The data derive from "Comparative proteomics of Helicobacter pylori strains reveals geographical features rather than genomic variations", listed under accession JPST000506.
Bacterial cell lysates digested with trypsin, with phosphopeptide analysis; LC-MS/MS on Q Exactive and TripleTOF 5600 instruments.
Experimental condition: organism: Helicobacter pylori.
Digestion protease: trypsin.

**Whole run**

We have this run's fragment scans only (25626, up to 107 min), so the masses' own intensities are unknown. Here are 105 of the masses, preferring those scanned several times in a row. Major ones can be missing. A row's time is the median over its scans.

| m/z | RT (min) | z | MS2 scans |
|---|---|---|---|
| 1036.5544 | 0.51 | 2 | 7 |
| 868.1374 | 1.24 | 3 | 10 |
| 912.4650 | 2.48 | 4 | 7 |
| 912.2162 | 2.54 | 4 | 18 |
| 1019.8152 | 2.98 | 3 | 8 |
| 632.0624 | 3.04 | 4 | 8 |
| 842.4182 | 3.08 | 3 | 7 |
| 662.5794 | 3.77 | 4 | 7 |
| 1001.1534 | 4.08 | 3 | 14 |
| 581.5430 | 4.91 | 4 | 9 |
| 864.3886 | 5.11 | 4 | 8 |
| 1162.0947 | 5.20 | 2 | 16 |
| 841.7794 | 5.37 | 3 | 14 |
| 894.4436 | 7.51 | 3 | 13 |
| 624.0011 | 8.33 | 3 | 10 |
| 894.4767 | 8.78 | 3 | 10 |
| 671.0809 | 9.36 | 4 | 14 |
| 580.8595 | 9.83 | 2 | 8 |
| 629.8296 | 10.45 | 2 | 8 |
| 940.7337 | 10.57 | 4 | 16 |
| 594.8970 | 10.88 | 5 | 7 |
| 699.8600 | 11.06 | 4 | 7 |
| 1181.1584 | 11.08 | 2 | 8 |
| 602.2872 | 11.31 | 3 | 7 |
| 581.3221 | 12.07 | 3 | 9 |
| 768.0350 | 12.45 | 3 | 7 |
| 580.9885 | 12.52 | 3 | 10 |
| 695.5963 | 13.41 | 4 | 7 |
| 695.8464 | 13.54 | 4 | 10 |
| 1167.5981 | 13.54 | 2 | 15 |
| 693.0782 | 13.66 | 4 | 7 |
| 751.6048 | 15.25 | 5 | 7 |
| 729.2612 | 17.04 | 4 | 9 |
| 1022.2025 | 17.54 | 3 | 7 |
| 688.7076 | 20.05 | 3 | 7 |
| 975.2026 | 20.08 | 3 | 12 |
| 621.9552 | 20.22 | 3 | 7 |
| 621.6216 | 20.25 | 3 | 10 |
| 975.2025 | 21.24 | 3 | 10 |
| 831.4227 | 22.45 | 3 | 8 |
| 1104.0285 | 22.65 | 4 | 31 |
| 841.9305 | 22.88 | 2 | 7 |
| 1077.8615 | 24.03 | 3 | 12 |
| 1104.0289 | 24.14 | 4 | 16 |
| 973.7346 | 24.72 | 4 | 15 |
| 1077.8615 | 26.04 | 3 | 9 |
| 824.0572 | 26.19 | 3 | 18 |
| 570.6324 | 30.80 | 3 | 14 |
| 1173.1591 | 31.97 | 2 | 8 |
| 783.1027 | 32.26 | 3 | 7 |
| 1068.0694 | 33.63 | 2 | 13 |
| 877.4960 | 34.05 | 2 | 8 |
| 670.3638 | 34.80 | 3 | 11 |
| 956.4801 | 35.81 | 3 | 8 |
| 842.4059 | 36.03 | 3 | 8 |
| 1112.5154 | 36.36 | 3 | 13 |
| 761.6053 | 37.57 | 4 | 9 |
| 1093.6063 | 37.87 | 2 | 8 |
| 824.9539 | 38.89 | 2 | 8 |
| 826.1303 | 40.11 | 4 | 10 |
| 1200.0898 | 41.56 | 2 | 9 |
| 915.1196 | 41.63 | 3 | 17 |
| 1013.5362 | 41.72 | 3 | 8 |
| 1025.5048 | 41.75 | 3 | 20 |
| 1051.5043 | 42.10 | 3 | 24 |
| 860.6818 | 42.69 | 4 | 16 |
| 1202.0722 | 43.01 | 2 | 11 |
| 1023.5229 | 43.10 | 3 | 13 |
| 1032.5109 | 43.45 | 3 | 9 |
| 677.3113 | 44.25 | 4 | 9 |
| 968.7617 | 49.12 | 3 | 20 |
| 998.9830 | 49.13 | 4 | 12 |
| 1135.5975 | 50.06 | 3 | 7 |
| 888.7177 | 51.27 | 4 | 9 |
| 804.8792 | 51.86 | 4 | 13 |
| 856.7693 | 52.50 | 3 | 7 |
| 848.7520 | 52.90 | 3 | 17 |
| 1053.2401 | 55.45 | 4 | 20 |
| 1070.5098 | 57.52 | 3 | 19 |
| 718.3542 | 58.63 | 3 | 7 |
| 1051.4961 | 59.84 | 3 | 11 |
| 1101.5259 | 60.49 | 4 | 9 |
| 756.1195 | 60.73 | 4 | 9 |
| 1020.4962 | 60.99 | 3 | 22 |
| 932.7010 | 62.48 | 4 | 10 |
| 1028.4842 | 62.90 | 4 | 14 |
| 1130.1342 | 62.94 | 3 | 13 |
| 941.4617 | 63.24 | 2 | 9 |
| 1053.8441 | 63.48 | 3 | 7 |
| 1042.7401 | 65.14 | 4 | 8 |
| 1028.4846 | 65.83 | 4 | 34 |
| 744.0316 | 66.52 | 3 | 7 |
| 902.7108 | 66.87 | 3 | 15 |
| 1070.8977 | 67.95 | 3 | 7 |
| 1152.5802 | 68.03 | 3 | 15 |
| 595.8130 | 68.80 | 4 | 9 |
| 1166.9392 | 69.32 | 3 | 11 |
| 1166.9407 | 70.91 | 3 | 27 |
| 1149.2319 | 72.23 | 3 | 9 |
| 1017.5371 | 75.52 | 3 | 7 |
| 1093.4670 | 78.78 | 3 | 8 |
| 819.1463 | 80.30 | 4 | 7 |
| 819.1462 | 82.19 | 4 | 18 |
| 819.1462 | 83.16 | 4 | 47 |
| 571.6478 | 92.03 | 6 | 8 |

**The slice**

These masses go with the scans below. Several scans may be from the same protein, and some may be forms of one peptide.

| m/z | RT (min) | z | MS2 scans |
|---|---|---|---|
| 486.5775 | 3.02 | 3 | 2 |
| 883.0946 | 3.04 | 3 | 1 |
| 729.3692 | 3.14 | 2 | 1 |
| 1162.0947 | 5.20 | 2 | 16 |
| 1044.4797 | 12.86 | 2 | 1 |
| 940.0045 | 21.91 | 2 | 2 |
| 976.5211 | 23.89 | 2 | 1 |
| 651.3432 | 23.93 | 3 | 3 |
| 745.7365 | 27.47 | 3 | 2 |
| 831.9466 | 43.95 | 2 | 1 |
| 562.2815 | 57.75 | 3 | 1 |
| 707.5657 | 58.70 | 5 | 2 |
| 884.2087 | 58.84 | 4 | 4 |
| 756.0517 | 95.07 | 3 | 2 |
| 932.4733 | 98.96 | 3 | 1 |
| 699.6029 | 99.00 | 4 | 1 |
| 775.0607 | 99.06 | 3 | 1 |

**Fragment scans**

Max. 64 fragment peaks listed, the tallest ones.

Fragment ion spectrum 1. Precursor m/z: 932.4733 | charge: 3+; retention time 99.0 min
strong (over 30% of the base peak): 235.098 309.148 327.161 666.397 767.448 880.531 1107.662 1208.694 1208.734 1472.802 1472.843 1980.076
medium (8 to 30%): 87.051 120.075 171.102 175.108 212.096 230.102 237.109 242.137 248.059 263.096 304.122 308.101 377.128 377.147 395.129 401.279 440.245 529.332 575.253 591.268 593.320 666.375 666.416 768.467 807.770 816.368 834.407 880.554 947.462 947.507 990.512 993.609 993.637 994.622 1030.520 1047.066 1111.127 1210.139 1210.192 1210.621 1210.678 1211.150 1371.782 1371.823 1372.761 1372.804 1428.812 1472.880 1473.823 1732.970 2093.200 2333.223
Suggested sequence: DFNPTQLSC[+57.0215]FITYTNLITHQIIR [very strong]
Source protein: a variant or close relative of tRNA uridine 5-carboxymethylaminomethyl modification enzyme MnmG (mnmG, A0A7K1NYV0)
Ion assignments: y5 666.397, y6 +T 767.448, y7 +I 880.531, y8 +L 993.609, y9 +N 1107.662, y10 +T 1208.694, y11 +Y 1371.782, y12 +T 1472.802, y14 +FI 1732.970, y16 +SC[+57.0215] 1980.076, y16++ 990.512, y17++ +L 1047.066, y20++ +PTQ 1210.139, b3 +DFN 377.147, b5 +PT 575.253

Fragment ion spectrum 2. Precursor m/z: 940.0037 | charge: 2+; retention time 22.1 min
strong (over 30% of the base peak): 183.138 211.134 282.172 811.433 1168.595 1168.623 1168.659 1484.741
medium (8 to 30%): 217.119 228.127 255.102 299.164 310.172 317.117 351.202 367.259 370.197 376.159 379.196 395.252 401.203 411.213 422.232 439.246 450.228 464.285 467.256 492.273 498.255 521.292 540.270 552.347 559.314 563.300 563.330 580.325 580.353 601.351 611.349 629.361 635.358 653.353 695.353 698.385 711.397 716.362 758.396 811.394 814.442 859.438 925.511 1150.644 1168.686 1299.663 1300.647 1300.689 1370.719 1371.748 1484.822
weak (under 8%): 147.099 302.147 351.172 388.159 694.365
Suggested sequence: PLALNAMPFLGTLETYK [very strong]
Source protein: tRNA-specific 2-thiouridylase MnmA (mnmA, Q9ZJQ0)
Ion assignments: y2 +YK 310.172, y4 +ET 540.270, y5 +L 653.353, y7 +GT 811.433, y10 +PFL 1168.623, y11 +M 1299.663, y12 +A 1370.719, y13 +N 1484.741, b6 580.353, b7 +M 711.397, b5-NH3 492.273, b6-NH3 563.330, b7-NH3 694.365, int GTLE 401.203

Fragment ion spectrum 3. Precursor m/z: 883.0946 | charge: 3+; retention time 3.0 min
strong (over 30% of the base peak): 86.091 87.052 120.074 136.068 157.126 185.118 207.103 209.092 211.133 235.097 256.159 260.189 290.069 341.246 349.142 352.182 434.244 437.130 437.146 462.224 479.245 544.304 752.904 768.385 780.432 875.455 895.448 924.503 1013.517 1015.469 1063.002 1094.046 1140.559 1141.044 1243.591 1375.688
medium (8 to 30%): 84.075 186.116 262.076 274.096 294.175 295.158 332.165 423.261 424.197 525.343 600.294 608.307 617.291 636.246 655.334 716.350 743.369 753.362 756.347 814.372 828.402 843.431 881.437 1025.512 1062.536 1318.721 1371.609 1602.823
Suggested sequence: AYNIC[+57.0215]EFFVGAGGSHLGFIQQGFK [strong]
Source protein: DNA (cytosine-5-)-methyltransferase (A0A6F8E8E8)
Ion assignments: y7++ 434.244, y8 +G 924.503, y13 1375.688, y16 +VGA 1602.823, y17++ +F 875.455, y19++ +EF 1013.517, y15-H2O++ 743.369, y21-H2O++ 1141.044

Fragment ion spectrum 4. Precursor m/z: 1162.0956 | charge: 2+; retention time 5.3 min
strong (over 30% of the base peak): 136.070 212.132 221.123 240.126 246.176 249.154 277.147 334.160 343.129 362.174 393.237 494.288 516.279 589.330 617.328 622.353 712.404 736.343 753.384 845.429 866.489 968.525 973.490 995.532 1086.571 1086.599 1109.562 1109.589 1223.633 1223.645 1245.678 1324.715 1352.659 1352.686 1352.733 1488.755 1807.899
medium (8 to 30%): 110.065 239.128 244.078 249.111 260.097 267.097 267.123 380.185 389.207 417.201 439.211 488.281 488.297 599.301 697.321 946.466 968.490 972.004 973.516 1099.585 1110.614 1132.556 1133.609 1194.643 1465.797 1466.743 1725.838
Suggested sequence: LYGM[+57.0215]VTLDQIHEIMQTFVK [very weak] / [+57.0215]-LYGMVTLDQIHEIMQTFVK [very weak]
Same sequence; the site is what is uncertain.
Source protein: 3-dehydroquinate dehydratase (aroQ, A0A086RT26), if the peptide is right
Ion assignments under the best match: y2 +VK 246.176, y4 +TF 494.288, y5 +Q 622.353, y6 +M 753.384, y7 +I 866.489, y8 +E 995.532, y10 +IH 1245.678, y12 +DQ 1488.755

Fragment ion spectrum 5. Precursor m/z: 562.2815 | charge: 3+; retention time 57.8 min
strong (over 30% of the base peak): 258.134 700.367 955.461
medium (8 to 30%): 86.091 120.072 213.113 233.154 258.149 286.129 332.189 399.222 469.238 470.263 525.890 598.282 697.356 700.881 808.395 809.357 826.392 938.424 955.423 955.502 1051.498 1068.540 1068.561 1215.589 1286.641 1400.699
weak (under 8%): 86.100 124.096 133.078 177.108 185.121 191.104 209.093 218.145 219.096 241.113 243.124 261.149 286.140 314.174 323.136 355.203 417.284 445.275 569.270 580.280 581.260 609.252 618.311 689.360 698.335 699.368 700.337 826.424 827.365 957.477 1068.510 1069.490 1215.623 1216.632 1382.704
Suggested sequence: [+57.0215]-DILAFLEEVENHAK [moderate]
Source protein: DNA gyrase subunit B (gyrB, P55992), if the peptide is right
Ion assignments: y3 +HAK 355.203, y5 +EN 598.282, y6 +V 697.356, y7 +E 826.392, y8 +E 955.461, y9 +L 1068.540, y10 +F 1215.589, y11 +A 1286.641, y12++ +L 700.367, b2 +[+57.0215]-DI 286.140, b3 +L 399.222, b4 +A 470.263, b10 1216.632, y5-H2O 580.280, y5-NH3 581.260, y7-H2O 808.395, y8-NH3 938.424, y9-NH3 1051.498, y12-NH3 1382.704, a2 258.149

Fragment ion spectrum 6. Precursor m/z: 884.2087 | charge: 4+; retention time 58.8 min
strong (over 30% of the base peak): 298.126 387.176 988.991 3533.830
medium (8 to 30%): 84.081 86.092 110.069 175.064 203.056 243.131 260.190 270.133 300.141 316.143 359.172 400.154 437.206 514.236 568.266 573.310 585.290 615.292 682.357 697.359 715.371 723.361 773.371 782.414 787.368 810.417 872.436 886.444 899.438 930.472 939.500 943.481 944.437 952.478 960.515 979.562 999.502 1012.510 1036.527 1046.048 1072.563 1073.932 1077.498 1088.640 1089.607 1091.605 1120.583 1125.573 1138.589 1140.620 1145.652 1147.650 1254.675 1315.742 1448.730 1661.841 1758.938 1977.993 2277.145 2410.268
Suggested sequence: none found

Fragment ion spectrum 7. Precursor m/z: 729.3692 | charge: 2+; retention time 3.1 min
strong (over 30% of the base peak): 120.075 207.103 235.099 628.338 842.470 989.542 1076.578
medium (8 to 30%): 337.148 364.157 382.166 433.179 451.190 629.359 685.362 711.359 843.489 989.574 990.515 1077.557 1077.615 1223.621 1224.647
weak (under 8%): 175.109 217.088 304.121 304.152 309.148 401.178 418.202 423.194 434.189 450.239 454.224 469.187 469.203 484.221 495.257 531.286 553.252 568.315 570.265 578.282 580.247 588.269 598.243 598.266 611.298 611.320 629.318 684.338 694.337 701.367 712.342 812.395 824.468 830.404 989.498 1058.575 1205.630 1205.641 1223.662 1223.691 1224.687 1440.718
Suggested sequence: SFFSFLTPLNER [very strong]
Source protein: tRNA uridine 5-carboxymethylaminomethyl modification enzyme MnmG (mnmG, A0A7K1NYV0)
Ion assignments: y3 +NER 418.202, y4 +L 531.286, y5 +P 628.338, y7 +LT 842.470, y8 +F 989.542, y9 +S 1076.578, b4 469.203, b7 +FLT 830.404, y3-NH3 401.178, y10-H2O 1205.630, b4-H2O 451.190, b5-H2O 598.266, b7-H2O 812.395, int PLNE 454.224, int FSFL 495.257

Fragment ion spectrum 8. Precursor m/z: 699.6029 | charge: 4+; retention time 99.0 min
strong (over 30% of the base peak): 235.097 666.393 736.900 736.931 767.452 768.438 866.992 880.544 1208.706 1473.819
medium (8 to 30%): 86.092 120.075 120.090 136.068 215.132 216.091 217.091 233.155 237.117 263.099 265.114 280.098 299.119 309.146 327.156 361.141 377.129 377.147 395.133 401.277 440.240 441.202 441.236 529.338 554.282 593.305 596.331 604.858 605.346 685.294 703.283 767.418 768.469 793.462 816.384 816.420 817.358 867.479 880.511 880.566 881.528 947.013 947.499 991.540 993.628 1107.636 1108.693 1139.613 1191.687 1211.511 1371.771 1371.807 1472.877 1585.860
Same neutral mass as scan 1, at another charge and at about the same time. Shared peaks include scan 1's b3, y5, y6, y7, y8, y10 and y11.
Suggested sequence: DFNPTQLSC[+57.0215]FITYTNLITHQIIR [very strong]
Source protein: a variant or close relative of tRNA uridine 5-carboxymethylaminomethyl modification enzyme MnmG (mnmG, A0A7K1NYV0)
Ion assignments: y4 529.338, y5 +H 666.393, y6 +T 767.452, y7 +I 880.544, y8 +L 993.628, y10 +TN 1208.706, y10++ 604.858, y11 +Y 1371.771, y12++ +T 736.900, y13++ +I 793.462, y14++ +F 866.992, y15++ +C[+57.0215] 947.013, b2 +DF 263.099, b3 +N 377.147, b7 816.384, y10-NH3 1191.687, b6-H2O 685.294

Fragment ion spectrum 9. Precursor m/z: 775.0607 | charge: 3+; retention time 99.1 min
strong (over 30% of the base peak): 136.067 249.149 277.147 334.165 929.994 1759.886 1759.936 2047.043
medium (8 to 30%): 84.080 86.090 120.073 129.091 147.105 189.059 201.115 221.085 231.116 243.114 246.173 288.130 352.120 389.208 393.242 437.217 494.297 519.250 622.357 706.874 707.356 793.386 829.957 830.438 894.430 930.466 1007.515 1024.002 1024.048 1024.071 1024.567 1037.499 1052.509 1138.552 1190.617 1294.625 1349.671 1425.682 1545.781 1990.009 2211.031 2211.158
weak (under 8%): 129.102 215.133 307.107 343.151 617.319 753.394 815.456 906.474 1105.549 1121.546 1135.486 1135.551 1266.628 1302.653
Suggested sequence: LYGMVTLDQIH[+57.0215]EIMQTFVK [weak] / LYGMVTLDQIHE[+57.0215]IMQTFVK [very weak] / LYGMVTLD[+57.0215]QIHEIMQTFVK [very weak]
Same sequence; the site is what is uncertain.
Source protein: 3-dehydroquinate dehydratase (aroQ, A0A086RT26), if the peptide is right
Ion assignments under the best match: y3 +FVK 393.242, y4 +T 494.297, y5 +Q 622.357, y6 +M 753.394, y12 1545.781, y14 +TL 1759.886, y15++ +V 929.994, y16 +M 1990.009, y17 +G 2047.043, y17++ 1024.002, y18++ +Y 1105.549, y1-H2O 129.102, y11-H2O++ 706.874, y11-NH3++ 707.356, imm K-NH3 84.080

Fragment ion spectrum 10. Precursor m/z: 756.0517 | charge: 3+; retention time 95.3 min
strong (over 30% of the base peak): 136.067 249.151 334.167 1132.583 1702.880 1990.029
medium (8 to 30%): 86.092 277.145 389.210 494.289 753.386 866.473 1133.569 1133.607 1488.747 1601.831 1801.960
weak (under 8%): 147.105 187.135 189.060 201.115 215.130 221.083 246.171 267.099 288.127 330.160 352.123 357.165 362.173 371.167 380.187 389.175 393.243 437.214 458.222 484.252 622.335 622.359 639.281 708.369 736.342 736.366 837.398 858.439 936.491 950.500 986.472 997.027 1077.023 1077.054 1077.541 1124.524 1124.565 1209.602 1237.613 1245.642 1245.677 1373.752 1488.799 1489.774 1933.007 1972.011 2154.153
Suggested sequence: LYGMVTLDQIHEIMQTFVK [very strong]
Source protein: 3-dehydroquinate dehydratase (aroQ, A0A086RT26)
Ion assignments: y3 +FVK 393.243, y4 +T 494.289, y5 +Q 622.359, y6 +M 753.386, y7 +I 866.473, y9 +HE 1132.583, y10 +I 1245.677, y12 +DQ 1488.747, y13 +L 1601.831, y14 +T 1702.880, y15 +V 1801.960, y16 +M 1933.007, y17 +G 1990.029, y18++ +Y 1077.054, y6-NH3 736.366, y17-H2O 1972.011, int TLDQ 458.222

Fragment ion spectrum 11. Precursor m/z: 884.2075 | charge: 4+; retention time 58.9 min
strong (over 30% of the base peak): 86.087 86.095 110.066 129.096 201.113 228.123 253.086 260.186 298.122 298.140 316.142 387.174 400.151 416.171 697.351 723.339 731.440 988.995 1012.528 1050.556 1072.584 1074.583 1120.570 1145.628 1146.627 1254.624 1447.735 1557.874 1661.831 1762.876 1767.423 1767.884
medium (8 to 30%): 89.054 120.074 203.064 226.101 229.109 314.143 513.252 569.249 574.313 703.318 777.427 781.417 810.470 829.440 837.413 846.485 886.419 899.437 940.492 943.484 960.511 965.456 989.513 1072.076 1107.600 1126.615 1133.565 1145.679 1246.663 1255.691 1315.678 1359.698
Suggested sequence: unknown

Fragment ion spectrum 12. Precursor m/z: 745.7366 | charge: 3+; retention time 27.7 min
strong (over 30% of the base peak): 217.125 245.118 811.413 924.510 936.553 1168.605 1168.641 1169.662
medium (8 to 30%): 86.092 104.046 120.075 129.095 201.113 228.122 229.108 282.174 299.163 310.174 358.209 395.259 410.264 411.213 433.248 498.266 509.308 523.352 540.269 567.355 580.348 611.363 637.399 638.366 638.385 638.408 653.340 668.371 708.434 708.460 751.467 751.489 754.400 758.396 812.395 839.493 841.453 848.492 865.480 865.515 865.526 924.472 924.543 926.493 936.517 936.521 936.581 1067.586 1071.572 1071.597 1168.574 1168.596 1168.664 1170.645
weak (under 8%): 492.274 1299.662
Compared with scan 2, this peptide measures about 356.20 Da heavier. Recurring here: that scan's y2, y4, y5, y10 and y11. Shifted by that mass: scan 2's b6 to 936.553 (b9 here), b7 to 1067.586 (b10 here).
Suggested sequence: DIKPLALNAMPFLGTLETYK [very strong]
Source protein: tRNA-specific 2-thiouridylase MnmA (mnmA, Q9ZJQ0)
Ion assignments: y2 +YK 310.174, y4 +ET 540.269, y5 +L 653.340, y6 +T 754.400, y7 +G 811.413, y8 +L 924.510, y9 +F 1071.572, y10 +P 1168.641, y11 +M 1299.662, b5 567.355, b6 +A 638.385, b7 +L 751.467, b8 +N 865.515, b9 +A 936.553, b10 +M 1067.586, b16++ 848.492, int PLALN 509.308, int PLALNA 580.348

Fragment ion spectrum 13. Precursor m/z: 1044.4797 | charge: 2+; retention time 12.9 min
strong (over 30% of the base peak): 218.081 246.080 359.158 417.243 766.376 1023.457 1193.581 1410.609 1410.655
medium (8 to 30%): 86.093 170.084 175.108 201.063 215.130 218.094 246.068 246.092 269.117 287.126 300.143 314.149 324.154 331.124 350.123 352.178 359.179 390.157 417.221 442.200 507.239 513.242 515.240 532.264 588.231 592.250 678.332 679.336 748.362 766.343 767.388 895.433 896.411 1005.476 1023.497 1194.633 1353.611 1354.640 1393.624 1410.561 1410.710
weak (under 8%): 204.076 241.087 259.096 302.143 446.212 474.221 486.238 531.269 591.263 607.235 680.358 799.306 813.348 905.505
Suggested sequence: NMITAFGC[+57.0215]GIQESFDIER [very strong]
Source protein: DNA gyrase subunit B (gyrB, P55992)
Ion assignments: y3 +IER 417.243, y4 +D 532.264, y5 +F 679.336, y6 +S 766.376, y7 +E 895.433, y8 +Q 1023.457, y10 +GI 1193.581, y11 +C[+57.0215] 1353.611, y12 +G 1410.655, b2 +NM 246.092, b3 +I 359.179, b5 +TA 531.269, b6 +F 678.332, y4-NH3 515.240, y6-H2O 748.362, y8-H2O 1005.476, y12-NH3 1393.624, b5-H2O 513.242, a2 218.094, int MITA 417.221

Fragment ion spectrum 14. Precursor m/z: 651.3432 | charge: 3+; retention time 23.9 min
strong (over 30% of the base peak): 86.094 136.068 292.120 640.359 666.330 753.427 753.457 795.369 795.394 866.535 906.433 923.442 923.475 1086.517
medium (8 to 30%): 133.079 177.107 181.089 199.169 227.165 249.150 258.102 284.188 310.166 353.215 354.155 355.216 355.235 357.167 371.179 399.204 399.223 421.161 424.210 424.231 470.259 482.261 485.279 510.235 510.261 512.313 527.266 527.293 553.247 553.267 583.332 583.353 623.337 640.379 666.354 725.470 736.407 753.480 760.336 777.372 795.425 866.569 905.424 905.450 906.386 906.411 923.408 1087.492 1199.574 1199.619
Suggested sequence: ILQEVGILYQELENYK [very strong]
Source protein: DNA (cytosine-5-)-methyltransferase (A0A6F8E8E8)
Ion assignments: y4 553.267, y5 +L 666.354, y6 +E 795.394, y7 +Q 923.442, y8 +Y 1086.517, y9 +L 1199.574, b3 +ILQ 355.235, b5 +EV 583.353, b6 +G 640.359, b7 +I 753.457, b8 +L 866.535, y6-H2O 777.372, y7-H2O 905.424, y7-NH3 906.411, b6-NH3 623.337, imm L/I 86.094

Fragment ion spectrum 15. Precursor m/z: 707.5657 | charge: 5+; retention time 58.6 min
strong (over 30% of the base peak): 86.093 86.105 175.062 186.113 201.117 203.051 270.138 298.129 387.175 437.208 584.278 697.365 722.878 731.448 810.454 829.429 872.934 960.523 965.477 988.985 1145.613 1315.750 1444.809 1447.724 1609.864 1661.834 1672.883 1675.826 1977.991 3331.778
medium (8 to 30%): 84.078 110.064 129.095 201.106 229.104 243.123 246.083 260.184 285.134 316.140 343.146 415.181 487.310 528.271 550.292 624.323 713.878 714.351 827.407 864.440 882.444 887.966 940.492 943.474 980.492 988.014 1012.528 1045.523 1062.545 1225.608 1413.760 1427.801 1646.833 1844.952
Suggested sequence: not identified

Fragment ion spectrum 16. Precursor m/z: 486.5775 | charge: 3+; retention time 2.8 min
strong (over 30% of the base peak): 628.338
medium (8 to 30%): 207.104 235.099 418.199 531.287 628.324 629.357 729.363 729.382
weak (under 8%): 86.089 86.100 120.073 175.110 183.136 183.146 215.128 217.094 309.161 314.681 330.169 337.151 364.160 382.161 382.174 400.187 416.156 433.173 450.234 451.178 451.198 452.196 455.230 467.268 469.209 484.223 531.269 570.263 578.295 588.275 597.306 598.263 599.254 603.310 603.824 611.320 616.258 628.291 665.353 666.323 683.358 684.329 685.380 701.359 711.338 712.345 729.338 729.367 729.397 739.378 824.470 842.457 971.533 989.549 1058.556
Same neutral mass as scan 7, in a different charge state and at about the same time. Shared peaks include scan 7's b4, y3, y4, y5, y7 and y8.
Suggested sequence: SFFSFLTPLNER [very strong]
Source protein: tRNA uridine 5-carboxymethylaminomethyl modification enzyme MnmG (mnmG, A0A7K1NYV0)
Ion assignments: y3 +NER 418.199, y4 +L 531.287, y5 +P 628.338, y6 +T 729.382, y7 +L 842.457, y8 +F 989.549, b3 +SFF 382.174, b4 +S 469.209, b6 +FL 729.363, y3-H2O 400.187, y5-NH3 611.320, y6-NH3 712.345, y7-H2O 824.470, y8-H2O 971.533, y9-H2O 1058.556, y10-H2O++ 603.310, b2-H2O 217.094, b3-H2O 364.160, b4-H2O 451.198, b5-H2O 598.263, b6-H2O 711.338, a6 701.359, precursor++ 729.367

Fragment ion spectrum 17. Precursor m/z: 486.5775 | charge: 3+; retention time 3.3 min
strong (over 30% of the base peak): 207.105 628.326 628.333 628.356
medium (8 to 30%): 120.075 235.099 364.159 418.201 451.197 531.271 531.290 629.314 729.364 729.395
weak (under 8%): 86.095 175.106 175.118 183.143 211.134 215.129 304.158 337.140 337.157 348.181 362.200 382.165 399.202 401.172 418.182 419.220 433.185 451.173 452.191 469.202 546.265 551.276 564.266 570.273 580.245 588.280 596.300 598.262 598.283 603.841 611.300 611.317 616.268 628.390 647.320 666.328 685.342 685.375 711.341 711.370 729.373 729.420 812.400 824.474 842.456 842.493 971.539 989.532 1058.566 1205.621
Same precursor as scan 16. Recurring here: scan 16's b4, b6, y3, y4, y5, y6, y7 and y8.
Suggested sequence: SFFSFLTPLNER [very strong]
Source protein: tRNA uridine 5-carboxymethylaminomethyl modification enzyme MnmG (mnmG, A0A7K1NYV0)
Ion assignments: y1 +R 175.118, y2 +E 304.158, y3 +N 418.201, y4 +L 531.290, y5 +P 628.333, y6 +T 729.395, y7 +L 842.456, y8 +F 989.532, b4 469.202, b5 +F 616.268, b6 +L 729.364, y3-NH3 401.172, y5-NH3 611.317, y6-H2O 711.370, y7-H2O 824.474, y8-H2O 971.539, y9-H2O 1058.566, y10-H2O 1205.621, b3-H2O 364.159, b4-H2O 451.197, b5-H2O 598.262, b6-H2O 711.341, b7-H2O 812.400, a5 588.280, imm L/I 86.095

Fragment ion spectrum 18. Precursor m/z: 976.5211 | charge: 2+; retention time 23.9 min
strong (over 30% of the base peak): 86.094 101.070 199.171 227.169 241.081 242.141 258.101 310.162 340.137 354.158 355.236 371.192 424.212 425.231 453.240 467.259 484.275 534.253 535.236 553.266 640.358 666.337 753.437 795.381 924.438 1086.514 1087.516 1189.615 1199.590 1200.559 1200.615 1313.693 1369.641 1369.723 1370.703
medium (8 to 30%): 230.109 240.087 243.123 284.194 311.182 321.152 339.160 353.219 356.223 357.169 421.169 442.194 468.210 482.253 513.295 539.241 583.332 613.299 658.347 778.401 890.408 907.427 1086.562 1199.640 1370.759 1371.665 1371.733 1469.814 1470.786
Same neutral mass as scan 14, in a different charge state and at about the same time. Recurring here: that scan's b3, b6, y4, y6, y8 and y9.
Suggested sequence: ILQEVGILYQELENYK [very strong]
Source protein: DNA (cytosine-5-)-methyltransferase (A0A6F8E8E8)
Ion assignments: y3 +NYK 424.212, y4 +E 553.266, y5 +L 666.337, y6 +E 795.381, y8 +YQ 1086.514, y9 +L 1199.590, y11 +GI 1369.723, b3 +ILQ 355.236, b4 +E 484.275, b6 +VG 640.358, b7 +I 753.437, y8-NH3++ 535.236, b4-NH3 467.259, int GIL 284.194, int LQE 371.192, int YQE 421.169, int LYQE 534.253, imm L/I 86.094, imm Q 101.070

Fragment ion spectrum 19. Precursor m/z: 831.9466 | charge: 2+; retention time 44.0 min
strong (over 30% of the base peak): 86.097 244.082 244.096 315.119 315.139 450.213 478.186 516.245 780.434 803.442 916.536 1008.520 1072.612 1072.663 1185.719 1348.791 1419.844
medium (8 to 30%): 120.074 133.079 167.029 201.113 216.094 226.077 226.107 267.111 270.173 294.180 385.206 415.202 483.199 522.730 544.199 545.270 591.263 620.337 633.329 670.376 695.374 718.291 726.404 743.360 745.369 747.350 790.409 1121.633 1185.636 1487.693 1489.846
Suggested sequence: NEAYIGVLIDDLVTK [strong]
Source protein: tRNA uridine 5-carboxymethylaminomethyl modification enzyme MnmG (mnmG, A0A7K1NYV0)
Ion assignments: y7 803.442, y8 +L 916.536, y10 +GV 1072.612, y11 +I 1185.719, y12 +Y 1348.791, b2 +NE 244.096, b4 +AY 478.186, a2 216.094, imm L/I 86.097

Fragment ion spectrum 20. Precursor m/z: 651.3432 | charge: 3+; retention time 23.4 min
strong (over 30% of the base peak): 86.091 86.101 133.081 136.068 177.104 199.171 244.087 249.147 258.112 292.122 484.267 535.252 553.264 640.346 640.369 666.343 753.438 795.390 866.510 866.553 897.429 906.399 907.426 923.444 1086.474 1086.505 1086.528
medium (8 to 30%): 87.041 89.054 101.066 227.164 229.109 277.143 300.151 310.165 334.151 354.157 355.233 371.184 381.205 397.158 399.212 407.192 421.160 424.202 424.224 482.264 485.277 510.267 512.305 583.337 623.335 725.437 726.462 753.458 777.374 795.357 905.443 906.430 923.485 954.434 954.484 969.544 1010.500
Same precursor as scan 14. Recurring here: scan 14's b3, b6, b7, y4, y5, y6, y7 and y8.
Suggested sequence: ILQEVGILYQELENYK [very strong]
Source protein: DNA (cytosine-5-)-methyltransferase (A0A6F8E8E8)
Ion assignments: y3 +NYK 424.224, y4 +E 553.264, y5 +L 666.343, y6 +E 795.390, y7 +Q 923.444, y8 +Y 1086.505, b3 +ILQ 355.233, b4 +E 484.267, b5 +V 583.337, b6 +G 640.369, b7 +I 753.458, y3-NH3 407.192, y4-H2O 535.252, y6-H2O 777.374, y7-H2O 905.443, y7-NH3 906.430, b6-NH3 623.335

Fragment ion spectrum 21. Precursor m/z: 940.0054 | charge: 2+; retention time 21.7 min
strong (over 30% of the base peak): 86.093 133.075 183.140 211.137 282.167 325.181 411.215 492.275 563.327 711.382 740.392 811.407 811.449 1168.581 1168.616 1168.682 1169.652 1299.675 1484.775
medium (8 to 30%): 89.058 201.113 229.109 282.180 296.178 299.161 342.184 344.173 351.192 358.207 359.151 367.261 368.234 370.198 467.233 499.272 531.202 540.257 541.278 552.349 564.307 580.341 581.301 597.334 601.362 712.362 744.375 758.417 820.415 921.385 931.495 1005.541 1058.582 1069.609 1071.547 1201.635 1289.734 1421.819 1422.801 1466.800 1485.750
Same precursor as scan 2 and at about the same time. Shared peaks include that scan's b6, b7, y4, y10 and y11.
Suggested sequence: PLALNAMPFLGTLETYK [moderate]
Source protein: tRNA-specific 2-thiouridylase MnmA (mnmA, Q9ZJQ0), if the peptide is right
Ion assignments: y3 +TYK 411.215, y4 +E 540.257, y7 +GTL 811.407, y9 +FL 1071.547, y10 +P 1168.616, y11 +M 1299.675, y13 +NA 1484.775, b3 +PLA 282.180, b6 +LNA 580.341, b7 +M 711.382, b5-NH3 492.275, b6-NH3 563.327, a6 552.349, precursor-NH3++ 931.495, int PFL 358.207, imm L/I 86.093

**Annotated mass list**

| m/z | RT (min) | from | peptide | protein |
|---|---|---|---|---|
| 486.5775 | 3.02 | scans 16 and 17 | SFFSFLTPLNER | mnmG |
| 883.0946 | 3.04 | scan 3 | AYNIC[+57.0215]EFFVGAGGSHLGFIQQGFK | DNA (cytosine-5-)-methyltransferase (A0A6F8E8E8) |
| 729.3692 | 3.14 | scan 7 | SFFSFLTPLNER | mnmG |
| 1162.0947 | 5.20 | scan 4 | LYGM[+57.0215]VTLDQIHEIMQTFVK (only a guess) | aroQ, if the peptide is right |
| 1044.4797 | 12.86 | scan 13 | NMITAFGC[+57.0215]GIQESFDIER | gyrB |
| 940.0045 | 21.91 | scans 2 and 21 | PLALNAMPFLGTLETYK | mnmA |
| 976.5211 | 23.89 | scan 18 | ILQEVGILYQELENYK | DNA (cytosine-5-)-methyltransferase (A0A6F8E8E8) |
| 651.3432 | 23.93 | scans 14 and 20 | ILQEVGILYQELENYK | DNA (cytosine-5-)-methyltransferase (A0A6F8E8E8) |
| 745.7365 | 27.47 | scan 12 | DIKPLALNAMPFLGTLETYK | mnmA |
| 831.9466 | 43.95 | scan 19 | NEAYIGVLIDDLVTK | mnmG |
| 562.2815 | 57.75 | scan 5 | [+57.0215]-DILAFLEEVENHAK (uncertain) | gyrB, if the peptide is right |
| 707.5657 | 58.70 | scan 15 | no label | - |
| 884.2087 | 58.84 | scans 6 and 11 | no label | - |
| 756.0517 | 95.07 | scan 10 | LYGMVTLDQIHEIMQTFVK | aroQ |
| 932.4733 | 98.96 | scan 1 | DFNPTQLSC[+57.0215]FITYTNLITHQIIR | a variant or close relative of mnmG |
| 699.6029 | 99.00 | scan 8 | DFNPTQLSC[+57.0215]FITYTNLITHQIIR | a variant or close relative of mnmG |
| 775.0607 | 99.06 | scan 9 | LYGMVTLDQIH[+57.0215]EIMQTFVK (only a guess) | aroQ, if the peptide is right |

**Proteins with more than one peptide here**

- Scans 1, 7, 8, 16, 17 and 19: 3 peptides of tRNA uridine 5-carboxymethylaminomethyl modification enzyme MnmG (mnmG, A0A7K1NYV0) or of its close relatives.
- Scans 2 and 12: 2 peptides of tRNA-specific 2-thiouridylase MnmA (mnmA, Q9ZJQ0). These scans cover residues 166-185 of its 342 residues. Scan 21 may belong here too.
- Scans 3, 14, 18 and 20: 2 peptides of DNA (cytosine-5-)-methyltransferase (A0A6F8E8E8). These scans cover residues 2-25 and 138-153 of its 404 residues.